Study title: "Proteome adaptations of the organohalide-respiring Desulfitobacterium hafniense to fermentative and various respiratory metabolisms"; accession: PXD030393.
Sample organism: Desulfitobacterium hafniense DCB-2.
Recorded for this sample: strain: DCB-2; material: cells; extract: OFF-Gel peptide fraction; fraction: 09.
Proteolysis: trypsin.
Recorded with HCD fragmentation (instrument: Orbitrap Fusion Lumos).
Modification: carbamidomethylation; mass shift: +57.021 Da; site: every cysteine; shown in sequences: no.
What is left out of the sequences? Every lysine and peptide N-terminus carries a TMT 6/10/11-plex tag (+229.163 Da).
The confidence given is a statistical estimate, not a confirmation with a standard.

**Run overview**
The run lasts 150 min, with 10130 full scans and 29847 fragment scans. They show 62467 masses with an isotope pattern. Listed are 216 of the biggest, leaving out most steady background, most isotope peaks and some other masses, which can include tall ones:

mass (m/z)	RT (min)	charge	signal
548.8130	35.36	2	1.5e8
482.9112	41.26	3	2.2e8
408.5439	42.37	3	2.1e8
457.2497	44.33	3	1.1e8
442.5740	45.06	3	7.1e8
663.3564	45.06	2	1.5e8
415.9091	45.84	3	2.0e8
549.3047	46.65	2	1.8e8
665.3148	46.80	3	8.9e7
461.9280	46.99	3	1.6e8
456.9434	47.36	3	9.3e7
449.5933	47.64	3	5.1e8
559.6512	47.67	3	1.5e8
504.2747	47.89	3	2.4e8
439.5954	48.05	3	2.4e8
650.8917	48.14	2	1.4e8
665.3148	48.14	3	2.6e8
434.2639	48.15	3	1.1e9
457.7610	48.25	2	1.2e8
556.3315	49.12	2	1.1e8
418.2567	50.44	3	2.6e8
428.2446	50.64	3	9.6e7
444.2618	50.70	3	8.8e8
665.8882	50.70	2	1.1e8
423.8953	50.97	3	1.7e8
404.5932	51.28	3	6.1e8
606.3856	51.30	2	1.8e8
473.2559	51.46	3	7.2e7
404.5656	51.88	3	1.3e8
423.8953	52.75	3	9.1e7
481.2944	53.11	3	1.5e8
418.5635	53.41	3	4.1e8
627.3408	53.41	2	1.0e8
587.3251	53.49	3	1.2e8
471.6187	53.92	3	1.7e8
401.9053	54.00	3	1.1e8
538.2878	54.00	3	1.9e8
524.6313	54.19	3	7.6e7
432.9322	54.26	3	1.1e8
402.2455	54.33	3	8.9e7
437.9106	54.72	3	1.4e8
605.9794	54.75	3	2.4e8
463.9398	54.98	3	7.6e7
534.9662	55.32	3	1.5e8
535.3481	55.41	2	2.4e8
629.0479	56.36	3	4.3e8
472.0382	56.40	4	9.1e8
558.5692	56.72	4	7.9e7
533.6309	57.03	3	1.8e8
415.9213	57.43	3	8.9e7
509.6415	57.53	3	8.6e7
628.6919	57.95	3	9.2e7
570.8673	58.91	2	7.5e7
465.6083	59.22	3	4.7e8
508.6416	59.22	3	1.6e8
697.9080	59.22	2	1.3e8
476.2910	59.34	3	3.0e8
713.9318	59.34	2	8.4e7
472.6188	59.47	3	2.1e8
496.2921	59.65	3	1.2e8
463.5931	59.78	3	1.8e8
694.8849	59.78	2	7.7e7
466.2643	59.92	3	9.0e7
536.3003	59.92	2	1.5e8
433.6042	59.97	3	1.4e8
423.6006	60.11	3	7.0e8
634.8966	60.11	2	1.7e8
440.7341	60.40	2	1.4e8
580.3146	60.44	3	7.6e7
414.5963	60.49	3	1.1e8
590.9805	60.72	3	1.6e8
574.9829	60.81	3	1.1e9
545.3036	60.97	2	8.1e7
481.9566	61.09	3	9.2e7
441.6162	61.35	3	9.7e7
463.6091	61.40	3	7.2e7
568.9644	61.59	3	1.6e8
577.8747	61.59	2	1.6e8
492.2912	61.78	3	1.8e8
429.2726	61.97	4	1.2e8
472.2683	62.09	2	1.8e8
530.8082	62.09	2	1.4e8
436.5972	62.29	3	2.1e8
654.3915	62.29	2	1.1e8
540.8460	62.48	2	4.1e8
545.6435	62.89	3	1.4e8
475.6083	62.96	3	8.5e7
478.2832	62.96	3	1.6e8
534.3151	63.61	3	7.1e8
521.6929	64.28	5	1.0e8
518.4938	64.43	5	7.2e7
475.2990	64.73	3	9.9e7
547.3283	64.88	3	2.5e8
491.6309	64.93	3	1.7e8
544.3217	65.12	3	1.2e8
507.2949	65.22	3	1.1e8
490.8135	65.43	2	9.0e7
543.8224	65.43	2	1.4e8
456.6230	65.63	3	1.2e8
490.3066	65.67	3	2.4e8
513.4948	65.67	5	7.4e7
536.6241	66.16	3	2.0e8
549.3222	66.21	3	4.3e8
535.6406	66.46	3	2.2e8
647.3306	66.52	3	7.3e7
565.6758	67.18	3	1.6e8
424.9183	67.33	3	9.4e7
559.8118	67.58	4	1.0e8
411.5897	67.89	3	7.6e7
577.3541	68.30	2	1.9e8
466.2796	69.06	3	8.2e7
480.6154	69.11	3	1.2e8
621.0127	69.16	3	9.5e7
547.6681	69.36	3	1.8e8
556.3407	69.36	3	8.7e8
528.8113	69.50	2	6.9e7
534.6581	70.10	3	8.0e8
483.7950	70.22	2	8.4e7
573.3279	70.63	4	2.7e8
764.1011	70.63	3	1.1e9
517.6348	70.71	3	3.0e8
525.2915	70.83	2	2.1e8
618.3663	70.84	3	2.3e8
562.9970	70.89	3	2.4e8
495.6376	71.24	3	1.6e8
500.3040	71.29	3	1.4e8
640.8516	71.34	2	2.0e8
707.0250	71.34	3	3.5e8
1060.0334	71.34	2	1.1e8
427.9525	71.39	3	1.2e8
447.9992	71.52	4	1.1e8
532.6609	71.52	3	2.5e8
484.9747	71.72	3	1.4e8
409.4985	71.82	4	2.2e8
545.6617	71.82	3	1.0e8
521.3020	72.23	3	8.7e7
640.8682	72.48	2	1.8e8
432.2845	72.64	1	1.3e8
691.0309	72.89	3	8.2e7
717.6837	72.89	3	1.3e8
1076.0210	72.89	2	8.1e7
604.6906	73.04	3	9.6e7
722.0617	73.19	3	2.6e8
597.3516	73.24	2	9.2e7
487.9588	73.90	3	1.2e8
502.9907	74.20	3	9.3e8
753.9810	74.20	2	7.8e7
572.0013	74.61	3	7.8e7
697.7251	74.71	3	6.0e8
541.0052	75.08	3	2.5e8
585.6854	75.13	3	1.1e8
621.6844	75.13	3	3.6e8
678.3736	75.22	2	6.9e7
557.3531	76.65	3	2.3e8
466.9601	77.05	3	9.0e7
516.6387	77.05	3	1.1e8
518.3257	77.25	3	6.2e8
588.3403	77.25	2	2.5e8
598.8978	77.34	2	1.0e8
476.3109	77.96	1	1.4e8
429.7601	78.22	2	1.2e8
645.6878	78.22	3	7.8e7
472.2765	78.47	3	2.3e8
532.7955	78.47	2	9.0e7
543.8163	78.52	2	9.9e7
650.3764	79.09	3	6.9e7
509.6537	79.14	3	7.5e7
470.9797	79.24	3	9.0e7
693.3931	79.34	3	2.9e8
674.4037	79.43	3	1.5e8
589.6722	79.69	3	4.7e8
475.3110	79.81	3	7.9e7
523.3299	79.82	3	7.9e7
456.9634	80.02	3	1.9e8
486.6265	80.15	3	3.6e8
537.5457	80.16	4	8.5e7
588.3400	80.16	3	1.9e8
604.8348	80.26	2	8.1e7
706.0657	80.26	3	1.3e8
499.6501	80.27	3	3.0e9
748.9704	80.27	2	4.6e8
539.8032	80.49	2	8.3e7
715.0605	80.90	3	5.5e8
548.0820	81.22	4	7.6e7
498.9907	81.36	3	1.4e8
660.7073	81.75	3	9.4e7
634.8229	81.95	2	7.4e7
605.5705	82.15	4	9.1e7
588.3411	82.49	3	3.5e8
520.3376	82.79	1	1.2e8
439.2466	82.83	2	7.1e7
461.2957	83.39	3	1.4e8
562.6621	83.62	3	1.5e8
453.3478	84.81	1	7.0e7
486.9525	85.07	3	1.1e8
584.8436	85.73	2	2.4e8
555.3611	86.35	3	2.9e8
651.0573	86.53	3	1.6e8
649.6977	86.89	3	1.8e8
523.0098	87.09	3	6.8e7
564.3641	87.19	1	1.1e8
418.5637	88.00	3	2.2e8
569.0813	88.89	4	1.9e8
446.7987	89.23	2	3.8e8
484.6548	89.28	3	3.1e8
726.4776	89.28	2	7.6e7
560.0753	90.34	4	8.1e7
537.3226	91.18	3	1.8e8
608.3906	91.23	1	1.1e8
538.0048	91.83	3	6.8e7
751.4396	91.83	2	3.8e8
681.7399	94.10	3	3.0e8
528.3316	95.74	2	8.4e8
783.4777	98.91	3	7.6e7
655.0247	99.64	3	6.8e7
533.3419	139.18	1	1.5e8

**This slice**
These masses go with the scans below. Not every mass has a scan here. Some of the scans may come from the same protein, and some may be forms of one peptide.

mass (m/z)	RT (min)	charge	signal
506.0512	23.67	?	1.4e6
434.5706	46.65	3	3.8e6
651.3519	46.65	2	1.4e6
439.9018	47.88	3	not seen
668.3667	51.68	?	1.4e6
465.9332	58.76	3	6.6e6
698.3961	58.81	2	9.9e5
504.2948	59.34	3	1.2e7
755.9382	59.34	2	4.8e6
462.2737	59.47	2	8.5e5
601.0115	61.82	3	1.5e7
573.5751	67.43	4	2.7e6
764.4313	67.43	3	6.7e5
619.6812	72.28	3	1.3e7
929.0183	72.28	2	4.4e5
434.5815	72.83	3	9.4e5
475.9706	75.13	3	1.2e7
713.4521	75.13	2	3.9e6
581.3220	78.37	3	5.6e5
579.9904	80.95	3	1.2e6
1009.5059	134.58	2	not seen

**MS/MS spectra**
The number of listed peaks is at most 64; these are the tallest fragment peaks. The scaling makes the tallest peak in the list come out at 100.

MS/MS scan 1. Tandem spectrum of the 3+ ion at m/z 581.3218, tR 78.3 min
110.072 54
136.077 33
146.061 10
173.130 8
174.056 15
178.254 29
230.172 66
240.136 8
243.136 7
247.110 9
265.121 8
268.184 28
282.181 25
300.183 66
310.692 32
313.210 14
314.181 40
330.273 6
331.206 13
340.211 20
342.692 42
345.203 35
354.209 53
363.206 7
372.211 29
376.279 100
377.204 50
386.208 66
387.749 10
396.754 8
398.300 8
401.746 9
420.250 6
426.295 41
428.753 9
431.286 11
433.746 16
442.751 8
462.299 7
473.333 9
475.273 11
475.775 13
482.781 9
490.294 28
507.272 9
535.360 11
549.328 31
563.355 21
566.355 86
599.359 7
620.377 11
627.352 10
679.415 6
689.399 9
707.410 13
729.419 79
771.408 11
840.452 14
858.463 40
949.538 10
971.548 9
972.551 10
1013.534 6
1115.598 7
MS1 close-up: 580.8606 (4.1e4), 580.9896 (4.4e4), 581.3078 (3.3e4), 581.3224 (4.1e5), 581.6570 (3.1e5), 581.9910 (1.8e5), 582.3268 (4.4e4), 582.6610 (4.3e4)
Leading candidate: M[Oxidation]LHGSLEYW[Trp->Kynurenin]K (fairly confident)
Interpreted peaks:
110.072 54 imm H
136.077 33 imm Y
146.061 10 ?
173.130 8 ?
174.056 15 ?
178.254 29 ?
230.172 66 intact tag
240.136 8 ?
243.136 7 int LE
247.110 9 ?
265.121 8 ?
268.184 28 ?
282.181 25 ?
300.183 66 ?
310.692 32 ?
313.210 14 ?
314.181 40 b3++
330.273 6 ?
331.206 13 ?
340.211 20 ?
342.692 42 b4++
345.203 35 ?
354.209 53 ?
363.206 7 ?
372.211 29 ?
376.279 100 y1
377.204 50 b1
386.208 66 b5++
387.749 10 ?
396.754 8 ?
398.300 8 ?
401.746 9 ?
420.250 6 ?
426.295 41 b2-CH4SO
428.753 9 ?
431.286 11 ?
433.746 16 b6-H2O++
442.751 8 b6++
462.299 7 a2
473.333 9 ?
475.273 11 ?
475.775 13 ?
482.781 9 ?
490.294 28 b2
507.272 9 b7++
535.360 11 ?
549.328 31 y2-NH3
563.355 21 b3-CH4SO
566.355 86 y2
599.359 7 a3
620.377 11 b4-CH4SO
627.352 10 b3
679.415 6 ?
689.399 9 ?
707.410 13 b5-CH4SO
729.419 79 y3
771.408 11 b5
840.452 14 y4-H2O
858.463 40 y4
949.538 10 b7-CH4SO
971.548 9 y5
972.551 10 y5 M+1
1013.534 6 b7
1115.598 7 y7

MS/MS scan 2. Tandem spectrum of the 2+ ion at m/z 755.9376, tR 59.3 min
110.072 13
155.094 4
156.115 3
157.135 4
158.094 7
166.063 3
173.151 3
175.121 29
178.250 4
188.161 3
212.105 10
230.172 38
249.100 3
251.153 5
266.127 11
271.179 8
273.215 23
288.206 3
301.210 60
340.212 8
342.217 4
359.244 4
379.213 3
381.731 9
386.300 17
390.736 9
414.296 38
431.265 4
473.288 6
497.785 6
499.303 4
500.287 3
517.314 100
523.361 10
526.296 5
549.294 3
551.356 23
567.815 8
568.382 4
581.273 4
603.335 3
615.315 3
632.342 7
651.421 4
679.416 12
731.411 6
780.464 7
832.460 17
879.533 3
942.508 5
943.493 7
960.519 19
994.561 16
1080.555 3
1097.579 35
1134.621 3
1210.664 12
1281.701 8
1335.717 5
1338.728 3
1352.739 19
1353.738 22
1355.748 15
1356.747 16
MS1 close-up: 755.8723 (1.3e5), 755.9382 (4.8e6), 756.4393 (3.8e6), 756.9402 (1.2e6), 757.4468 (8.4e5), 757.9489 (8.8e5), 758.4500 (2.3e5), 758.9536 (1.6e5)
Leading candidate: AIHQTVDGTALR (confident)
Interpreted peaks:
110.072 13 imm H
155.094 4 ?
156.115 3 ?
157.135 4 ?
158.094 7 y1-NH3
166.063 3 ?
173.151 3 ?
175.121 29 y1
178.250 4 ?
188.161 3 ?
212.105 10 ?
230.172 38 intact tag
249.100 3 ?
251.153 5 int IH
266.127 11 int HQ
271.179 8 y2-NH3
273.215 23 a1
288.206 3 y2
301.210 60 b1
340.212 8 ?
342.217 4 y3-NH3
359.244 4 y3
379.213 3 int IHQ
381.731 9 ?
386.300 17 a2
390.736 9 ?
414.296 38 b2
431.265 4 b6-H2O++
473.288 6 ?
497.785 6 b7++
499.303 4 y5-H2O
500.287 3 y5-NH3
517.314 100 y5
523.361 10 a3
526.296 5 b8++
549.294 3 y10++
551.356 23 b3
567.815 8 b9-H2O++
568.382 4 ?
581.273 4 ?
603.335 3 b10-H2O++
615.315 3 y6-NH3
632.342 7 y6
651.421 4 a4
679.416 12 b4
731.411 6 y7
780.464 7 b5
832.460 17 y8
879.533 3 b6
942.508 5 y9-H2O
943.493 7 y9-NH3
960.519 19 y9
994.561 16 b7
1080.555 3 y10-NH3
1097.579 35 y10
1134.621 3 b9-H2O
1210.664 12 y11
1281.701 8 ?
1335.717 5 ?
1338.728 3 ?
1352.739 19 ?
1353.738 22 ?
1355.748 15 ?
1356.747 16 ?

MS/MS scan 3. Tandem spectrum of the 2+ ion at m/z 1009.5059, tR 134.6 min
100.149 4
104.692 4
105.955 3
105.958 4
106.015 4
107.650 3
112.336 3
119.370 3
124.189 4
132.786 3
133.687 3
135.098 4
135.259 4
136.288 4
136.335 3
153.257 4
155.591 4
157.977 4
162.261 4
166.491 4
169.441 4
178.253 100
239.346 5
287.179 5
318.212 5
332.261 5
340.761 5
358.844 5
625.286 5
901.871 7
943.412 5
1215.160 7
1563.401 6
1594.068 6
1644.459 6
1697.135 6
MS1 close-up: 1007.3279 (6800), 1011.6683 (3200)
Leading candidate: no reliable match

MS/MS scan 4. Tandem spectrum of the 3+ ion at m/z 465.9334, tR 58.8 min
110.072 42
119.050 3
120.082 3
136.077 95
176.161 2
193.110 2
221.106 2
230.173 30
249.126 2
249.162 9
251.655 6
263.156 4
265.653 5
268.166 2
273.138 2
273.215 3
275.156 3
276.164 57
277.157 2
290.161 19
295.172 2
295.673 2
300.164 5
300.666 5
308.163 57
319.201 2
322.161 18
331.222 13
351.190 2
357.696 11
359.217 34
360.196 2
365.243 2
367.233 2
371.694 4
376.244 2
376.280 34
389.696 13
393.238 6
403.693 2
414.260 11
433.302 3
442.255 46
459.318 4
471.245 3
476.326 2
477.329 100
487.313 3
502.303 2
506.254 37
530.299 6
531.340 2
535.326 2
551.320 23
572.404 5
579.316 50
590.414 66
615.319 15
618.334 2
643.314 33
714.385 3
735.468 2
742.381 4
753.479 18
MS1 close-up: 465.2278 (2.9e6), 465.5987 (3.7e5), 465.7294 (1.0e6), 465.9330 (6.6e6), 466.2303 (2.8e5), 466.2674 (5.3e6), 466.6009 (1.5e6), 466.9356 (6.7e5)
Leading candidate: EM[Oxidation]HYLTK (confident)
Interpreted peaks:
110.072 42 imm H
119.050 3 ?
120.082 3 ?
136.077 95 imm Y
176.161 2 ?
193.110 2 ?
221.106 2 ?
230.173 30 intact tag
249.126 2 ?
249.162 9 int YL-CO
251.655 6 ?
263.156 4 ?
265.653 5 ?
268.166 2 ?
273.138 2 ?
273.215 3 ?
275.156 3 ?
276.164 57 ?
277.157 2 int YL
290.161 19 ?
295.172 2 ?
295.673 2 ?
300.164 5 ?
300.666 5 ?
308.163 57 ?
319.201 2 ?
322.161 18 b3++
331.222 13 a1
351.190 2 ?
357.696 11 ?
359.217 34 b1
360.196 2 ?
365.243 2 ?
367.233 2 ?
371.694 4 ?
376.244 2 ?
376.280 34 y1
389.696 13 ?
393.238 6 ?
403.693 2 b4++
414.260 11 ?
433.302 3 ?
442.255 46 b2-CH4SO
459.318 4 y2-H2O
471.245 3 ?
476.326 2 ?
477.329 100 y2
487.313 3 ?
502.303 2 ?
506.254 37 b2
530.299 6 ?
531.340 2 ?
535.326 2 ?
551.320 23 ?
572.404 5 y3-H2O
579.316 50 b3-CH4SO
590.414 66 y3
615.319 15 a3
618.334 2 ?
643.314 33 b3
714.385 3 ?
735.468 2 y4-H2O
742.381 4 b4-CH4SO
753.479 18 y4

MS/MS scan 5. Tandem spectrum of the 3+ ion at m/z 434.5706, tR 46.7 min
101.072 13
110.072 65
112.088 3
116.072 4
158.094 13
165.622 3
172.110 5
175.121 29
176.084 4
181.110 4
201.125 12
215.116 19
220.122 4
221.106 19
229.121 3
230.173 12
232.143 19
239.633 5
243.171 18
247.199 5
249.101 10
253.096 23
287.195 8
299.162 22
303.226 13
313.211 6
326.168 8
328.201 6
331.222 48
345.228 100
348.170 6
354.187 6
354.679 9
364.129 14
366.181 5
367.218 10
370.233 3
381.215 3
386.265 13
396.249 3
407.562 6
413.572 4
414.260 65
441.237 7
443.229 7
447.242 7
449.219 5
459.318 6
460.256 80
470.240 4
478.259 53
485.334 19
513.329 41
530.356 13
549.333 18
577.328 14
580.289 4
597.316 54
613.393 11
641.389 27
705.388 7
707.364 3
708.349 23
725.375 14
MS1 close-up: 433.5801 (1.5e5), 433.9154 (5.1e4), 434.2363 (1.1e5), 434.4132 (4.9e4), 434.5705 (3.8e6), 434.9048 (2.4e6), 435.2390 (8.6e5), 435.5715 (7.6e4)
Leading candidate: TM[Oxidation]VQHDIGR (confident)
Interpreted peaks:
101.072 13 imm Q
110.072 65 imm H
112.088 3 imm R-NH3
116.072 4 ?
158.094 13 y1-NH3
165.622 3 ?
172.110 5 ?
175.121 29 y1
176.084 4 ?
181.110 4 ?
201.125 12 int DI-CO
215.116 19 y2-NH3
220.122 4 ?
221.106 19 ?
229.121 3 int DI
230.173 12 intact tag
232.143 19 y2
239.633 5 ?
243.171 18 ?
247.199 5 ?
249.101 10 ?
253.096 23 int HD
287.195 8 ?
299.162 22 y5++
303.226 13 a1
313.211 6 ?
326.168 8 ?
328.201 6 y3-NH3
331.222 48 b1
345.228 100 y3
348.170 6 ?
354.187 6 y6-H2O++
354.679 9 y6-NH3++
364.129 14 ?
366.181 5 int HDI
367.218 10 ?
370.233 3 ?
381.215 3 ?
386.265 13 ?
396.249 3 ?
407.562 6 ?
413.572 4 ?
414.260 65 b2-CH4SO
441.237 7 ?
443.229 7 y4-NH3
447.242 7 ?
449.219 5 ?
459.318 6 ?
460.256 80 y4
470.240 4 b6-H2O++
478.259 53 b2
485.334 19 ?
513.329 41 b3-CH4SO
530.356 13 ?
549.333 18 a3
577.328 14 b3
580.289 4 y5-NH3
597.316 54 y5
613.393 11 ?
641.389 27 b4-CH4SO
705.388 7 b4
707.364 3 y6-H2O
708.349 23 y6-NH3
725.375 14 y6

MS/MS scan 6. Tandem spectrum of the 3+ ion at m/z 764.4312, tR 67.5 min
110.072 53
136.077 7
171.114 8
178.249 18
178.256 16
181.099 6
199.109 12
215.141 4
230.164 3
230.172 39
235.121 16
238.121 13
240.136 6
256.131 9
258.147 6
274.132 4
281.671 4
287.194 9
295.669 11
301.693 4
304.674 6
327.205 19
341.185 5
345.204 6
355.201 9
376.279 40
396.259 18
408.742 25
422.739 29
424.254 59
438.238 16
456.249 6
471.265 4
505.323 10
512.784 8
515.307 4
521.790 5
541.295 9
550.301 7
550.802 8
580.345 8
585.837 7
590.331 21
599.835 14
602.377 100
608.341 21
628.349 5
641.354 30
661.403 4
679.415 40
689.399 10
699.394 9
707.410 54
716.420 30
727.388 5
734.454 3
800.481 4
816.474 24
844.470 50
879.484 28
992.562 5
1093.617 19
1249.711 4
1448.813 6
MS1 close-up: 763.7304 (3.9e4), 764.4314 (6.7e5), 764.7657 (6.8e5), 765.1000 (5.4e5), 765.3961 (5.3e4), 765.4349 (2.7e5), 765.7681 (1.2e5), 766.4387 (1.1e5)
Leading candidate: GHPSVHPTGVTIYNPEK (confident)
Interpreted peaks:
110.072 53 imm H
136.077 7 imm Y
171.114 8 int PT-CO
178.249 18 ?
178.256 16 ?
181.099 6 int PT-H2O
199.109 12 int PT
215.141 4 int TI
230.164 3 ?
230.172 39 intact tag
235.121 16 int HP
238.121 13 int PTG-H2O
240.136 6 int TGV-H2O
256.131 9 int PTG
258.147 6 int TGV
274.132 4 ?
281.671 4 ?
287.194 9 b1
295.669 11 b4-H2O++
301.693 4 y3++
304.674 6 b4++
327.205 19 ?
341.185 5 ?
345.204 6 b5-H2O++
355.201 9 int PTGV
376.279 40 y1
396.259 18 a2
408.742 25 ?
422.739 29 b6++
424.254 59 b2
438.238 16 ?
456.249 6 int PTGVT
471.265 4 b7++
505.323 10 y2
512.784 8 b8-H2O++
515.307 4 ?
521.790 5 b8++
541.295 9 b9-H2O++
550.301 7 b9++
550.802 8 b9++ M+1
580.345 8 a4
585.837 7 ?
590.331 21 b4-H2O
599.835 14 b10++
602.377 100 y3
608.341 21 b4
628.349 5 ?
641.354 30 b11-H2O++
661.403 4 ?
679.415 40 a5
689.399 10 b5-H2O
699.394 9 y4-NH3
707.410 54 b5
716.420 30 y4
727.388 5 ?
734.454 3 ?
800.481 4 ?
816.474 24 a6
844.470 50 b6
879.484 28 y5
992.562 5 y6
1093.617 19 y7
1249.711 4 y9
1448.813 6 ?

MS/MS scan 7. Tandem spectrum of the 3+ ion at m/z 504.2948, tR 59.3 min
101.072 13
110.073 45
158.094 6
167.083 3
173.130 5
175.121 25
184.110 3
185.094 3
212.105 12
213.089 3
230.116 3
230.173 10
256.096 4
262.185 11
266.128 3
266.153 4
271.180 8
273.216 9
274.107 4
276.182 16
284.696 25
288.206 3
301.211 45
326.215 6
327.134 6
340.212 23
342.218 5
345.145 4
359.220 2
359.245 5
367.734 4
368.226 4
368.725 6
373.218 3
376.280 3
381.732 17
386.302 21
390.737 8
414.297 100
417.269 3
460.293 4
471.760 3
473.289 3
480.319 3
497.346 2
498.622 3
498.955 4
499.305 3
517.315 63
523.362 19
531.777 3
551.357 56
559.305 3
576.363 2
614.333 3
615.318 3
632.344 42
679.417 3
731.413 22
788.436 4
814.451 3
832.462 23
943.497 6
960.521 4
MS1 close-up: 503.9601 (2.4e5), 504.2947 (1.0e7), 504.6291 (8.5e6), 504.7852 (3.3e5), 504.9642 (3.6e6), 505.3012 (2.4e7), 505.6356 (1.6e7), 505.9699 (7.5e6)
Same neutral mass as scan 2, in a different charge state and at about the same time. The peaks in common include scan 2's y1, y2, y3, y5, y6, y7, y8 and y9.
Leading candidate: AIHQTVDGTALR (confident)
Interpreted peaks:
101.072 13 imm Q
110.073 45 imm H
158.094 6 y1-NH3
167.083 3 ?
173.130 5 ?
175.121 25 y1
184.110 3 ?
185.094 3 ?
212.105 12 int QT-H2O
213.089 3 ?
230.116 3 int QT
230.173 10 intact tag
256.096 4 int DGT-H2O
262.185 11 ?
266.128 3 int HQ
266.153 4 ?
271.180 8 y2-NH3
273.216 9 a1
274.107 4 int DGT
276.182 16 b3++
284.696 25 ?
288.206 3 y2
301.211 45 b1
326.215 6 ?
327.134 6 ?
340.212 23 b4++
342.218 5 y3-NH3
345.145 4 int DGTA
359.220 2 ?
359.245 5 y3
367.734 4 ?
368.226 4 ?
368.725 6 ?
373.218 3 ?
376.280 3 ?
381.732 17 b5-H2O++
386.302 21 a2
390.737 8 b5++
414.297 100 b2
417.269 3 ?
460.293 4 y4
471.760 3 y9-H2O++
473.289 3 ?
480.319 3 ?
497.346 2 ?
498.622 3 precursor-NH3+++
498.955 4 precursor-NH3+++ M+1
499.305 3 y5-H2O
517.315 63 y5
523.362 19 a3
531.777 3 ?
551.357 56 b3
559.305 3 ?
576.363 2 ?
614.333 3 y6-H2O
615.318 3 y6-NH3
632.344 42 y6
679.417 3 b4
731.413 22 y7
788.436 4 ?
814.451 3 y8-H2O
832.462 23 y8
943.497 6 y9-NH3
960.521 4 y9

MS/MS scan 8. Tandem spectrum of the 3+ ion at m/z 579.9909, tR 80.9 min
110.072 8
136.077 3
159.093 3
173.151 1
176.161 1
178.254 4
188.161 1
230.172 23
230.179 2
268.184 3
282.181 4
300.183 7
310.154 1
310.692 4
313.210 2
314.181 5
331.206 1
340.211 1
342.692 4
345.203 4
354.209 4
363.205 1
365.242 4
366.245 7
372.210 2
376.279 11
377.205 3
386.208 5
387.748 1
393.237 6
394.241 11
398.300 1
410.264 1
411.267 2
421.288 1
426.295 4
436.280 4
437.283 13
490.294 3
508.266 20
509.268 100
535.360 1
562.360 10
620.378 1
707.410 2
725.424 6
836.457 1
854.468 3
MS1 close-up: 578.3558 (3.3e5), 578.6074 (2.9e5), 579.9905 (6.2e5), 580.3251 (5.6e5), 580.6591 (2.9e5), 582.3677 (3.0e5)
Compared with scan 1, this peptide measures about 3.99 Da lighter. Recurring here: that scan's b1, b2, b3++, b4++, b5++ and y1. Moved by the same mass: scan 1's y2 to 562.360, y3 to 725.424, y4 to 854.468.
Leading candidate: M[Oxidation]LHGSLEYWK (confident)
Interpreted peaks:
110.072 8 imm H
136.077 3 imm Y
159.093 3 imm W
173.151 1 ?
176.161 1 ?
178.254 4 ?
188.161 1 ?
230.172 23 intact tag
230.179 2 ?
268.184 3 ?
282.181 4 ?
300.183 7 ?
310.154 1 ?
310.692 4 ?
313.210 2 ?
314.181 5 b3++
331.206 1 ?
340.211 1 ?
342.692 4 b4++
345.203 4 ?
354.209 4 ?
363.205 1 ?
365.242 4 ?
366.245 7 ?
372.210 2 ?
376.279 11 y1
377.205 3 b1
386.208 5 b5++
387.748 1 ?
393.237 6 ?
394.241 11 ?
398.300 1 ?
410.264 1 ?
411.267 2 ?
421.288 1 ?
426.295 4 b2-CH4SO
436.280 4 ?
437.283 13 ?
490.294 3 b2
508.266 20 ?
509.268 100 ?
535.360 1 ?
562.360 10 y2
620.378 1 b4-CH4SO
707.410 2 y3-H2O
725.424 6 y3
836.457 1 y4-H2O
854.468 3 y4

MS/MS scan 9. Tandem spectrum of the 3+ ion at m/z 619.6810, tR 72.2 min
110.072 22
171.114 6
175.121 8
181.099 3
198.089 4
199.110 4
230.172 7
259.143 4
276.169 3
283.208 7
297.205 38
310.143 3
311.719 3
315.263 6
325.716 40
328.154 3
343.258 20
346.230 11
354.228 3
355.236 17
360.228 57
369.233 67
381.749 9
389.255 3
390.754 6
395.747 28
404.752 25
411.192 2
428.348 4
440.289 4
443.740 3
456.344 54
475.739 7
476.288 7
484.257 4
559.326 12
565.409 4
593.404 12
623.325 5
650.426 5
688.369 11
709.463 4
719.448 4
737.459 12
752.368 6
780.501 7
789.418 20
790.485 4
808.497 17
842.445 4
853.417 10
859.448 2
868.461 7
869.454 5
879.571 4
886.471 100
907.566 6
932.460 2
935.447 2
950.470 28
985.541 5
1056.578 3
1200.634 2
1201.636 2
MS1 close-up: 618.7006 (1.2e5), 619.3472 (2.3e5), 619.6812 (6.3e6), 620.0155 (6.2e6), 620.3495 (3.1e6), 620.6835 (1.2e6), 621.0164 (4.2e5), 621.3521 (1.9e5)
Leading candidate: IIHGSAVPTEM[Oxidation]SLTR (confident)
Interpreted peaks:
110.072 22 imm H
171.114 6 int AV
175.121 8 y1
181.099 3 int PT-H2O
198.089 4 ?
199.110 4 int PT
230.172 7 intact tag
259.143 4 y2-NH3
276.169 3 y2
283.208 7 ?
297.205 38 b3++
310.143 3 int PTE-H2O
311.719 3 ?
315.263 6 a1
325.716 40 b4++
328.154 3 int PTE
343.258 20 b1
346.230 11 ?
354.228 3 ?
355.236 17 ?
360.228 57 b5-H2O++
369.233 67 b5++
381.749 9 ?
389.255 3 y3
390.754 6 ?
395.747 28 b6-H2O++
404.752 25 b6++
411.192 2 ?
428.348 4 a2
440.289 4 ?
443.740 3 y8-CH4SO++
456.344 54 b2
475.739 7 y8++
476.288 7 y4
484.257 4 ?
559.326 12 y5-CH4SO
565.409 4 a3
593.404 12 b3
623.325 5 y5
650.426 5 b4
688.369 11 y6-CH4SO
709.463 4 a5
719.448 4 b5-H2O
737.459 12 b5
752.368 6 y6
780.501 7 a6
789.418 20 y7-CH4SO
790.485 4 b6-H2O
808.497 17 b6
842.445 4 ?
853.417 10 y7
859.448 2 ?
868.461 7 ?
869.454 5 ?
879.571 4 a7
886.471 100 y8-CH4SO
907.566 6 b7
932.460 2 y8-H2O
935.447 2 ?
950.470 28 y8
985.541 5 y9-CH4SO
1056.578 3 y10-CH4SO
1200.634 2 y12-CH4SO
1201.636 2 y12-CH4SO M+1

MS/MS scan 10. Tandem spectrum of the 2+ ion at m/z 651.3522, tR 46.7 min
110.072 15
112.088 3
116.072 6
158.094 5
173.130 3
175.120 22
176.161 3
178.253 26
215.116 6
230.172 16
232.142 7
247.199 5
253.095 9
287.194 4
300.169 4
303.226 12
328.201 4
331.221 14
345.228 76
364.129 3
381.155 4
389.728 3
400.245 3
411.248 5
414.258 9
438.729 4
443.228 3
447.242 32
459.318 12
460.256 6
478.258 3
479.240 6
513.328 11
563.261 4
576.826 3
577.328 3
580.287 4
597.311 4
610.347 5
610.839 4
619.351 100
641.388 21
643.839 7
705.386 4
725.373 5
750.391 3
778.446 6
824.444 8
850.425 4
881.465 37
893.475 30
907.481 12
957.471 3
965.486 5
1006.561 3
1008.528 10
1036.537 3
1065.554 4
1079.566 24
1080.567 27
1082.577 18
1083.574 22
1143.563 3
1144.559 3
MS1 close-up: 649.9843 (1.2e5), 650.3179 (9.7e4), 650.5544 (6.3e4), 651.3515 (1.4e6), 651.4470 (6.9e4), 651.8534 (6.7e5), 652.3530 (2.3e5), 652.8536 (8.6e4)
Same neutral mass as scan 5, at another charge and at about the same time. Recurring here: scan 5's b3, b4, y1, y2, y3, y4, y5 and y6.
Leading candidate: TM[Oxidation]VQHDIGR (confident)
Interpreted peaks:
110.072 15 imm H
112.088 3 imm R-NH3
116.072 6 ?
158.094 5 y1-NH3
173.130 3 ?
175.120 22 y1
176.161 3 ?
178.253 26 ?
215.116 6 y2-NH3
230.172 16 intact tag
232.142 7 y2
247.199 5 ?
253.095 9 ?
287.194 4 ?
300.169 4 ?
303.226 12 a1
328.201 4 y3-NH3
331.221 14 b1
345.228 76 y3
364.129 3 ?
381.155 4 int QHD
389.728 3 ?
400.245 3 ?
411.248 5 ?
414.258 9 b2-CH4SO
438.729 4 ?
443.228 3 y4-NH3
447.242 32 ?
459.318 12 ?
460.256 6 y4
478.258 3 b2
479.240 6 b6++
513.328 11 b3-CH4SO
563.261 4 ?
576.826 3 ?
577.328 3 b3
580.287 4 y5-NH3
597.311 4 y5
610.347 5 ?
610.839 4 ?
619.351 100 precursor-CH4SO++
641.388 21 b4-CH4SO
643.839 7 ?
705.386 4 b4
725.373 5 y6
750.391 3 ?
778.446 6 b5-CH4SO
824.444 8 y7
850.425 4 ?
881.465 37 ?
893.475 30 b6-CH4SO
907.481 12 y8-CH4SO
957.471 3 b6
965.486 5 ?
1006.561 3 b7-CH4SO
1008.528 10 ?
1036.537 3 ?
1065.554 4 ?
1079.566 24 ?
1080.567 27 ?
1082.577 18 ?
1083.574 22 ?
1143.563 3 ?
1144.559 3 ?

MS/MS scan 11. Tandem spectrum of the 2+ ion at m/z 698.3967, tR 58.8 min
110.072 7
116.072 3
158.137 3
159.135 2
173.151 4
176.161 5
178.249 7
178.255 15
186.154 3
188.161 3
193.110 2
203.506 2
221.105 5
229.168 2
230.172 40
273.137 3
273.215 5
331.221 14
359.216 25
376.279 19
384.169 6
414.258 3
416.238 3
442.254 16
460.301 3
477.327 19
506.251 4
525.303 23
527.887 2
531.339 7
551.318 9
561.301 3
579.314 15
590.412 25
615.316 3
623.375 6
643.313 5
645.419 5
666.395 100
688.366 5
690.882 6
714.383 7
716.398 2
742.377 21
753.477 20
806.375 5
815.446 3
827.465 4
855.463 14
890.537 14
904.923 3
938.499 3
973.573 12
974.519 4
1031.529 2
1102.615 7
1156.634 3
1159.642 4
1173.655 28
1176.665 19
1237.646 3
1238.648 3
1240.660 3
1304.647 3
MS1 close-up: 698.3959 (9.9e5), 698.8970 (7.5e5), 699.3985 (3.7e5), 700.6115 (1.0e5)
Same neutral mass as scan 4, in a different charge state and at about the same time. The peaks in common include scan 4's b1, b2, b3, y1, y2, y3 and y4.
Leading candidate: EM[Oxidation]HYLTK (confident)
Interpreted peaks:
110.072 7 imm H
116.072 3 ?
158.137 3 ?
159.135 2 ?
173.151 4 ?
176.161 5 ?
178.249 7 ?
178.255 15 ?
186.154 3 ?
188.161 3 ?
193.110 2 ?
203.506 2 ?
221.105 5 ?
229.168 2 ?
230.172 40 intact tag
273.137 3 ?
273.215 5 ?
331.221 14 a1
359.216 25 b1
376.279 19 y1
384.169 6 ?
414.258 3 ?
416.238 3 ?
442.254 16 b2-CH4SO
460.301 3 y2-NH3
477.327 19 y2
506.251 4 b2
525.303 23 ?
527.887 2 ?
531.339 7 ?
551.318 9 ?
561.301 3 ?
579.314 15 b3-CH4SO
590.412 25 y3
615.316 3 a3
623.375 6 ?
643.313 5 b3
645.419 5 ?
666.395 100 precursor-CH4SO++
688.366 5 ?
690.882 6 ?
714.383 7 ?
716.398 2 ?
742.377 21 b4-CH4SO
753.477 20 y4
806.375 5 b4
815.446 3 ?
827.465 4 ?
855.463 14 b5-CH4SO
890.537 14 y5
904.923 3 ?
938.499 3 ?
973.573 12 y6-CH4SO
974.519 4 ?
1031.529 2 ?
1102.615 7 ?
1156.634 3 ?
1159.642 4 ?
1173.655 28 ?
1176.665 19 ?
1237.646 3 ?
1238.648 3 ?
1240.660 3 ?
1304.647 3 ?

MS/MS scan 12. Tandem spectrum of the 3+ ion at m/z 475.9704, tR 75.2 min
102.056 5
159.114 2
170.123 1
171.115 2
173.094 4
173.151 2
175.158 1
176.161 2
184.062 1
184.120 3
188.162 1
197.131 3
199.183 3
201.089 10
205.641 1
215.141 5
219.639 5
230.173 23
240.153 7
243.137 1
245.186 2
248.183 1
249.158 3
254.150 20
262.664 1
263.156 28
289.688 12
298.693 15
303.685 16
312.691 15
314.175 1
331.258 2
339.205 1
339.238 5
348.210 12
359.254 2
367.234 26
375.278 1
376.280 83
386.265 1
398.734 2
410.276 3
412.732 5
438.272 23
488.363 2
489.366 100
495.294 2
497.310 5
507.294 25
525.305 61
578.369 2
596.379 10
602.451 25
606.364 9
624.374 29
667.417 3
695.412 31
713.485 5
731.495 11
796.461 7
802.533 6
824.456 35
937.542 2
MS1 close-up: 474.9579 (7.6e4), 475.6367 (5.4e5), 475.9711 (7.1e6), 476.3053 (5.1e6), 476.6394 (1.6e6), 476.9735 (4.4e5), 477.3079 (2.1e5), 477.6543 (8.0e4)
Leading candidate: HASVAEILK (confident)
Interpreted peaks:
102.056 5 imm E
159.114 2 ?
170.123 1 ?
171.115 2 int VA
173.094 4 int AE-CO
173.151 2 ?
175.158 1 ?
176.161 2 ?
184.062 1 ?
184.120 3 b1++
188.162 1 ?
197.131 3 ?
199.183 3 ?
201.089 10 int AE
205.641 1 ?
215.141 5 int EI-CO
219.639 5 b2++
230.173 23 intact tag
240.153 7 ?
243.137 1 int EI
245.186 2 y2++
248.183 1 ?
249.158 3 ?
254.150 20 b3-H2O++
262.664 1 ?
263.156 28 b3++
289.688 12 ?
298.693 15 ?
303.685 16 b4-H2O++
312.691 15 b4++
314.175 1 int AEI
331.258 2 ?
339.205 1 b5-H2O++
339.238 5 a1
348.210 12 b5++
359.254 2 y1-NH3
367.234 26 b1
375.278 1 ?
376.280 83 y1
386.265 1 ?
398.734 2 ?
410.276 3 a2
412.732 5 b6++
438.272 23 b2
488.363 2 ?
489.366 100 y2
495.294 2 ?
497.310 5 a3
507.294 25 b3-H2O
525.305 61 b3
578.369 2 ?
596.379 10 a4
602.451 25 y3
606.364 9 b4-H2O
624.374 29 b4
667.417 3 a5
695.412 31 b5
713.485 5 y4-H2O
731.495 11 y4
796.461 7 a6
802.533 6 y5
824.456 35 b6
937.542 2 b7

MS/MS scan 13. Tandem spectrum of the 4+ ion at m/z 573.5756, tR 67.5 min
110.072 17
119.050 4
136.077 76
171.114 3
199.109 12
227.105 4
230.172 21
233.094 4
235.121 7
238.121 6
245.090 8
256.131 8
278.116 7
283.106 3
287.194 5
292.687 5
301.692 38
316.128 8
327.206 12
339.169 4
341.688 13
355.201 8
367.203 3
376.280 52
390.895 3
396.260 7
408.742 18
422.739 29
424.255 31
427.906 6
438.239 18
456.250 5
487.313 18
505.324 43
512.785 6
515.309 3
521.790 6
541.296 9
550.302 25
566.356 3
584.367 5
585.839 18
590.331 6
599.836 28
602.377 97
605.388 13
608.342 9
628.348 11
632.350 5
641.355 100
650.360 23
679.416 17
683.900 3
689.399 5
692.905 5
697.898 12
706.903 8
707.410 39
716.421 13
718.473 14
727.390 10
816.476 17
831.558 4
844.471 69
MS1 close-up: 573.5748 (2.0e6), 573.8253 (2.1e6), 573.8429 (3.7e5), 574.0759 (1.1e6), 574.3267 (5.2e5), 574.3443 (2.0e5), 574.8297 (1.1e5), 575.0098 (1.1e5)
Same neutral mass as scan 6, in a different charge state and at about the same time. The peaks in common include that scan's b8++, b9++, b10++, y1, y2, y3, y3++ and y4.
Leading candidate: GHPSVHPTGVTIYNPEK (confident)
Interpreted peaks:
110.072 17 imm H
119.050 4 ?
136.077 76 imm Y
171.114 3 int PT-CO
199.109 12 int PT
227.105 4 int PE
230.172 21 intact tag
233.094 4 ?
235.121 7 int HP
238.121 6 int PTG-H2O
245.090 8 ?
256.131 8 int PTG
278.116 7 int YN
283.106 3 ?
287.194 5 b1
292.687 5 y3-H2O++
301.692 38 y3++
316.128 8 ?
327.206 12 ?
339.169 4 ?
341.688 13 ?
355.201 8 int PTGV
367.203 3 b9+++
376.280 52 y1
390.895 3 ?
396.260 7 a2
408.742 18 ?
422.739 29 b6++
424.255 31 b2
427.906 6 ?
438.239 18 ?
456.250 5 int PTGVT
487.313 18 y2-H2O
505.324 43 y2
512.785 6 b8-H2O++
515.309 3 ?
521.790 6 b8++
541.296 9 b9-H2O++
550.302 25 b9++
566.356 3 ?
584.367 5 y3-H2O
585.839 18 ?
590.331 6 b4-H2O
599.836 28 b10++
602.377 97 y3
605.388 13 ?
608.342 9 b4
628.348 11 ?
632.350 5 ?
641.355 100 b11-H2O++
650.360 23 b11++
679.416 17 a5
683.900 3 ?
689.399 5 b5-H2O
692.905 5 ?
697.898 12 b12-H2O++
706.903 8 b12++
707.410 39 b5
716.421 13 y4
718.473 14 ?
727.390 10 ?
816.476 17 a6
831.558 4 ?
844.471 69 b6

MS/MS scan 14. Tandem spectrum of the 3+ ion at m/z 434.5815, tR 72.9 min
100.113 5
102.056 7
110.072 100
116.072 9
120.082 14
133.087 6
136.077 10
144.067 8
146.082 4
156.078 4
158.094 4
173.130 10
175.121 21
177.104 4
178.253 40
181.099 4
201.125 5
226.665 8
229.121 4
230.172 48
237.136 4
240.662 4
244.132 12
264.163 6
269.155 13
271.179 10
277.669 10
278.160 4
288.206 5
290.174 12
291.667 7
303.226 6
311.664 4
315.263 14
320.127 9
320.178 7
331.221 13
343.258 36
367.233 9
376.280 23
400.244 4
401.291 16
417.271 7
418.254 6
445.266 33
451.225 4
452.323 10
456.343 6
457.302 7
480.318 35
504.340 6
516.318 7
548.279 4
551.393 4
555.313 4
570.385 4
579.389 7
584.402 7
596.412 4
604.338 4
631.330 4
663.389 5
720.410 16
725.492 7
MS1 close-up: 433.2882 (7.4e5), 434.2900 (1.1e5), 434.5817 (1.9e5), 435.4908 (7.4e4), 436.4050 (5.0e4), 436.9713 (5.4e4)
Leading candidate: TNHGFDILR (confident)
Interpreted peaks:
100.113 5 ?
102.056 7 ?
110.072 100 imm H
116.072 9 ?
120.082 14 imm F
133.087 6 ?
136.077 10 ?
144.067 8 ?
146.082 4 ?
156.078 4 ?
158.094 4 y1-NH3
173.130 10 ?
175.121 21 y1
177.104 4 ?
178.253 40 ?
181.099 4 ?
201.125 5 ?
226.665 8 ?
229.121 4 ?
230.172 48 intact tag
237.136 4 ?
240.662 4 ?
244.132 12 ?
264.163 6 ?
269.155 13 ?
271.179 10 y2-NH3
277.669 10 ?
278.160 4 ?
288.206 5 y2
290.174 12 ?
291.667 7 b3++
303.226 6 a1
311.664 4 b4-NH3++
315.263 14 ?
320.127 9 int GFD
320.178 7 b4++
331.221 13 b1
343.258 36 ?
367.233 9 ?
376.280 23 ?
400.244 4 ?
401.291 16 y3
417.271 7 a2
418.254 6 ?
445.266 33 b2
451.225 4 b6++
452.323 10 ?
456.343 6 ?
457.302 7 ?
480.318 35 ?
504.340 6 ?
516.318 7 y4
548.279 4 ?
551.393 4 ?
555.313 4 ?
570.385 4 ?
579.389 7 ?
584.402 7 ?
596.412 4 ?
604.338 4 ?
631.330 4 ?
663.389 5 y5
720.410 16 y6
725.492 7 ?

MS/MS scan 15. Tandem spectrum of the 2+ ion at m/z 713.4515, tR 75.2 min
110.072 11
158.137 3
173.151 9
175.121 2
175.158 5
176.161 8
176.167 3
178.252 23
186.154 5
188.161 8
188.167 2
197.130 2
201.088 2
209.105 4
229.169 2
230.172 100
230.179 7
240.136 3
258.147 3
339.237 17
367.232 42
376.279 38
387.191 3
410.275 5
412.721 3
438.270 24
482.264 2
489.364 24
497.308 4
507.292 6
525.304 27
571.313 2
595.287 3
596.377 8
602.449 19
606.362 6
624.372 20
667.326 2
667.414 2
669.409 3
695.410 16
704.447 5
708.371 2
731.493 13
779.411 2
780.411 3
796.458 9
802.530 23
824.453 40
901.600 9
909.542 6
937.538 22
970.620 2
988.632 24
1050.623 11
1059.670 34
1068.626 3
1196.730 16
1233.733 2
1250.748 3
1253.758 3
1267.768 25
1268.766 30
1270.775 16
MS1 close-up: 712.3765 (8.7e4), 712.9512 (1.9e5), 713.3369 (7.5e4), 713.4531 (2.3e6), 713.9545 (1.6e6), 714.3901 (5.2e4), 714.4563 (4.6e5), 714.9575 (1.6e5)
The same neutral mass as scan 12, at another charge and at about the same time. Shared peaks include scan 12's b5, b6, b7, y1, y2, y3, y4 and y5.
Leading candidate: HASVAEILK (confident)
Interpreted peaks:
110.072 11 imm H
158.137 3 ?
173.151 9 ?
175.121 2 ?
175.158 5 ?
176.161 8 ?
176.167 3 ?
178.252 23 ?
186.154 5 ?
188.161 8 ?
188.167 2 ?
197.130 2 ?
201.088 2 int AE
209.105 4 ?
229.169 2 ?
230.172 100 intact tag
230.179 7 ?
240.136 3 int ASV-H2O
258.147 3 int ASV
339.237 17 a1
367.232 42 b1
376.279 38 y1
387.191 3 int SVAE
410.275 5 a2
412.721 3 ?
438.270 24 b2
482.264 2 ?
489.364 24 y2
497.308 4 a3
507.292 6 b3-H2O
525.304 27 b3
571.313 2 ?
595.287 3 ?
596.377 8 a4
602.449 19 y3
606.362 6 b4-H2O
624.372 20 b4
667.326 2 ?
667.414 2 a5
669.409 3 ?
695.410 16 b5
704.447 5 precursor-H2O++
708.371 2 ?
731.493 13 y4
779.411 2 ?
780.411 3 ?
796.458 9 a6
802.530 23 y5
824.453 40 b6
901.600 9 y6
909.542 6 a7
937.538 22 b7
970.620 2 y7-H2O
988.632 24 y7
1050.623 11 b8
1059.670 34 y8
1068.626 3 ?
1196.730 16 ?
1233.733 2 ?
1250.748 3 ?
1253.758 3 ?
1267.768 25 ?
1268.766 30 ?
1270.775 16 ?

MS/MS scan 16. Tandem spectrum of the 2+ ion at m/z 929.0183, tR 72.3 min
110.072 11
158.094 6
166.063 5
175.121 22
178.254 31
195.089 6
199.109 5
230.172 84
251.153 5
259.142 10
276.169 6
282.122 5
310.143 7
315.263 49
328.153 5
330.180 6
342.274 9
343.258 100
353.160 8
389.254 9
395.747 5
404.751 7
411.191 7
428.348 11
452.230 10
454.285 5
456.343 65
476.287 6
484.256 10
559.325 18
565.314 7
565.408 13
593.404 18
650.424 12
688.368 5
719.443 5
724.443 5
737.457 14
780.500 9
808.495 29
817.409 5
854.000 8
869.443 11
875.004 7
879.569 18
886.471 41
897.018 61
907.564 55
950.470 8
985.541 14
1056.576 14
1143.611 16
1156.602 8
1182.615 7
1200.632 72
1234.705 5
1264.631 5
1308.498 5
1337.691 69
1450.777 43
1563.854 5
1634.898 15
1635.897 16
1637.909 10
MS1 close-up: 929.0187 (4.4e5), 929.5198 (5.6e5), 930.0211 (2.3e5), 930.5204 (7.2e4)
The same neutral mass as scan 9, at another charge and at about the same time. Shared peaks include that scan's b5, b6, b7, y1, y2, y3, y4 and y8.
Leading candidate: IIHGSAVPTEM[Oxidation]SLTR (confident)
Interpreted peaks:
110.072 11 imm H
158.094 6 y1-NH3
166.063 5 ?
175.121 22 y1
178.254 31 ?
195.089 6 int HG
199.109 5 int PT
230.172 84 intact tag
251.153 5 int IH
259.142 10 y2-NH3
276.169 6 y2
282.122 5 int HGS
310.143 7 int PTE-H2O
315.263 49 a1
328.153 5 int PTE
330.180 6 ?
342.274 9 ?
343.258 100 b1
353.160 8 int HGSA
389.254 9 y3
395.747 5 ?
404.751 7 ?
411.191 7 ?
428.348 11 a2
452.230 10 ?
454.285 5 b7++
456.343 65 b2
476.287 6 y4
484.256 10 ?
559.325 18 y5-CH4SO
565.314 7 ?
565.408 13 a3
593.404 18 b3
650.424 12 b4
688.368 5 y6-CH4SO
719.443 5 b5-H2O
724.443 5 ?
737.457 14 b5
780.500 9 a6
808.495 29 b6
817.409 5 ?
854.000 8 ?
869.443 11 ?
875.004 7 ?
879.569 18 a7
886.471 41 y8-CH4SO
897.018 61 precursor-CH4SO++
907.564 55 b7
950.470 8 y8
985.541 14 y9-CH4SO
1056.576 14 y10-CH4SO
1143.611 16 y11-CH4SO
1156.602 8 ?
1182.615 7 ?
1200.632 72 y12-CH4SO
1234.705 5 b10
1264.631 5 y12
1308.498 5 ?
1337.691 69 y13-CH4SO
1450.777 43 b12-H2O
1563.854 5 b13-H2O
1634.898 15 ?
1635.897 16 ?
1637.909 10 ?

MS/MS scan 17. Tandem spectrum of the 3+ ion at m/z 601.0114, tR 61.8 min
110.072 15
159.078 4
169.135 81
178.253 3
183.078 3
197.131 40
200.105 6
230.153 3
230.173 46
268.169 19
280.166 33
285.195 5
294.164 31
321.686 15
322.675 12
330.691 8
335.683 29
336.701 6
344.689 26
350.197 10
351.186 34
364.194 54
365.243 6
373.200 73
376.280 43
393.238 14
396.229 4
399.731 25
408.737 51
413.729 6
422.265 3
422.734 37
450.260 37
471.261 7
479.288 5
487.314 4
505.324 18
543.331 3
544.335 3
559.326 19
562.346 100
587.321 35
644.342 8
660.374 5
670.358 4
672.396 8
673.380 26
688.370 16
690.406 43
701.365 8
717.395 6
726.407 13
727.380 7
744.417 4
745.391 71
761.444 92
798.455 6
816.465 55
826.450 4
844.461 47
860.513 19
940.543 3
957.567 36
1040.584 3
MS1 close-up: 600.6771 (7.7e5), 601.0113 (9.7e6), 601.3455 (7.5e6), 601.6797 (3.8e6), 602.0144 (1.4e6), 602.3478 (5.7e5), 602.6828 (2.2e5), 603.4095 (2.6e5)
Leading candidate: YGHTGVPVAQGEK (confident)
Interpreted peaks:
110.072 15 imm H
159.078 4 int TG
169.135 81 int VP-CO
178.253 3 ?
183.078 3 ?
197.131 40 int VP
200.105 6 int AQ
230.153 3 ?
230.173 46 intact tag
268.169 19 int PVA
280.166 33 ?
285.195 5 ?
294.164 31 b3++
321.686 15 ?
322.675 12 ?
330.691 8 ?
335.683 29 b4-H2O++
336.701 6 y4-H2O++
344.689 26 b4++
350.197 10 ?
351.186 34 ?
364.194 54 b5-H2O++
365.243 6 a1
373.200 73 b5++
376.280 43 y1
393.238 14 b1
396.229 4 int PVAQ
399.731 25 ?
408.737 51 ?
413.729 6 b6-H2O++
422.265 3 a2
422.734 37 b6++
450.260 37 b2
471.261 7 b7++
479.288 5 y7++
487.314 4 y2-H2O
505.324 18 y2
543.331 3 ?
544.335 3 y3-H2O
559.326 19 a3
562.346 100 y3
587.321 35 b3
644.342 8 ?
660.374 5 a4
670.358 4 b4-H2O
672.396 8 y4-H2O
673.380 26 y4-NH3
688.370 16 b4
690.406 43 y4
701.365 8 ?
717.395 6 a5
726.407 13 ?
727.380 7 b5-H2O
744.417 4 y5-NH3
745.391 71 b5
761.444 92 y5
798.455 6 ?
816.465 55 a6
826.450 4 b6-H2O
844.461 47 b6
860.513 19 y6
940.543 3 y7-NH3
957.567 36 y7
1040.584 3 b8

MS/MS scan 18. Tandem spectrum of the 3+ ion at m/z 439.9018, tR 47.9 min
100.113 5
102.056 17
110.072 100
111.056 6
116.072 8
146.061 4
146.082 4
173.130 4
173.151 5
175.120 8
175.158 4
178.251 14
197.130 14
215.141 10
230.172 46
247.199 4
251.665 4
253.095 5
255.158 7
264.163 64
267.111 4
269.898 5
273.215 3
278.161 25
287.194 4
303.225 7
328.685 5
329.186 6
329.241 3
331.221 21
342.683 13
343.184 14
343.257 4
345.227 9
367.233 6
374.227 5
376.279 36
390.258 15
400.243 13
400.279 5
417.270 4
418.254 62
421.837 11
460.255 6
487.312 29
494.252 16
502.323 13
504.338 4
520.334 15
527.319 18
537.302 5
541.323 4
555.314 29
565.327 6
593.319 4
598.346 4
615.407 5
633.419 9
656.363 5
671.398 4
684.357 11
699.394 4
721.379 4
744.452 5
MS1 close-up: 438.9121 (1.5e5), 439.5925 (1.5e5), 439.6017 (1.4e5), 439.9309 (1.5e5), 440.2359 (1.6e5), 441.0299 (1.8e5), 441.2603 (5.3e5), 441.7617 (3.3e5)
Against scan 5, the neutral mass is about 15.99 Da heavier. Recurring here: scan 5's b1, y1, y3 and y4. Moved by the same mass: scan 5's b2 to 494.252, b3 to 593.319, b4 to 721.379.
Leading candidate: TM[Dioxidation]VQHDIGR (leaning)
Interpreted peaks:
100.113 5 ?
102.056 17 ?
110.072 100 imm H
111.056 6 ?
116.072 8 ?
146.061 4 ?
146.082 4 ?
173.130 4 ?
173.151 5 ?
175.120 8 y1
175.158 4 ?
178.251 14 ?
197.130 14 ?
215.141 10 ?
230.172 46 intact tag
247.199 4 ?
251.665 4 ?
253.095 5 ?
255.158 7 ?
264.163 64 ?
267.111 4 ?
269.898 5 ?
273.215 3 ?
278.161 25 ?
287.194 4 ?
303.225 7 a1
328.685 5 ?
329.186 6 ?
329.241 3 ?
331.221 21 b1
342.683 13 ?
343.184 14 ?
343.257 4 ?
345.227 9 y3
367.233 6 ?
374.227 5 ?
376.279 36 ?
390.258 15 ?
400.243 13 ?
400.279 5 ?
417.270 4 ?
418.254 62 ?
421.837 11 ?
460.255 6 y4
487.312 29 ?
494.252 16 b2
502.323 13 ?
504.338 4 ?
520.334 15 ?
527.319 18 ?
537.302 5 ?
541.323 4 ?
555.314 29 ?
565.327 6 a3
593.319 4 b3
598.346 4 ?
615.407 5 ?
633.419 9 ?
656.363 5 ?
671.398 4 ?
684.357 11 ?
699.394 4 ?
721.379 4 b4
744.452 5 ?

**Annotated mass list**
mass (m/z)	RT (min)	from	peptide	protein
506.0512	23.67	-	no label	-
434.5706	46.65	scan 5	TM[Oxidation]VQHDIGR	Polynucleotide adenylyltransferase region (B8FPL4)
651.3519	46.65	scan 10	TM[Oxidation]VQHDIGR	Polynucleotide adenylyltransferase region (B8FPL4)
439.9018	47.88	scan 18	TM[Dioxidation]VQHDIGR (uncertain)	Polynucleotide adenylyltransferase region (B8FPL4), if the peptide is right
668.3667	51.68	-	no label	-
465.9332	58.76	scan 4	EM[Oxidation]HYLTK	VWA containing CoxE family protein (B8FT74)
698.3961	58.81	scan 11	EM[Oxidation]HYLTK	VWA containing CoxE family protein (B8FT74)
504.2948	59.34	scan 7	AIHQTVDGTALR	Polynucleotide adenylyltransferase region (B8FPL4)
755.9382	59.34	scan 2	AIHQTVDGTALR	Polynucleotide adenylyltransferase region (B8FPL4)
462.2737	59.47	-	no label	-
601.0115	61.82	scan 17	YGHTGVPVAQGEK	Polynucleotide adenylyltransferase region (B8FPL4)
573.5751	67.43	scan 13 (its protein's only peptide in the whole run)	GHPSVHPTGVTIYNPEK	Thioredoxin (B8FWY4) (rests on one peptide)
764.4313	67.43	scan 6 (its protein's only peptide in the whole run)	GHPSVHPTGVTIYNPEK	Thioredoxin (B8FWY4) (rests on one peptide)
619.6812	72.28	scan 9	IIHGSAVPTEM[Oxidation]SLTR	Polynucleotide adenylyltransferase region (B8FPL4)
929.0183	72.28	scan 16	IIHGSAVPTEM[Oxidation]SLTR	Polynucleotide adenylyltransferase region (B8FPL4)
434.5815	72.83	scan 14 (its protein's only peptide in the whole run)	TNHGFDILR	Metal dependent phosphohydrolase (B8FZL6) (rests on one peptide)
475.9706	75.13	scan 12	HASVAEILK	Polynucleotide adenylyltransferase region (B8FPL4)
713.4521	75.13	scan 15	HASVAEILK	Polynucleotide adenylyltransferase region (B8FPL4)
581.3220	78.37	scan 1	M[Oxidation]LHGSLEYW[Trp->Kynurenin]K	VWA containing CoxE family protein (B8FT74)
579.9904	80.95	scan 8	M[Oxidation]LHGSLEYWK	VWA containing CoxE family protein (B8FT74)
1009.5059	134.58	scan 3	no label	-

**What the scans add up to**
- Scans 1, 4, 8 and 11: 2 peptides of VWA containing CoxE family protein (Dhaf_4081, B8FT74). These scans cover residues 160-169 and 198-204 of its 444 residues.
- Scans 2, 5, 7, 9, 10, 12, 15, 16 and 17: 5 peptides of Polynucleotide adenylyltransferase region (Dhaf_3428, B8FPL4). These scans cover residues 283-291, 334-346, 392-400, 421-435 and 806-817 of its 873 residues. Scan 18 may belong here too.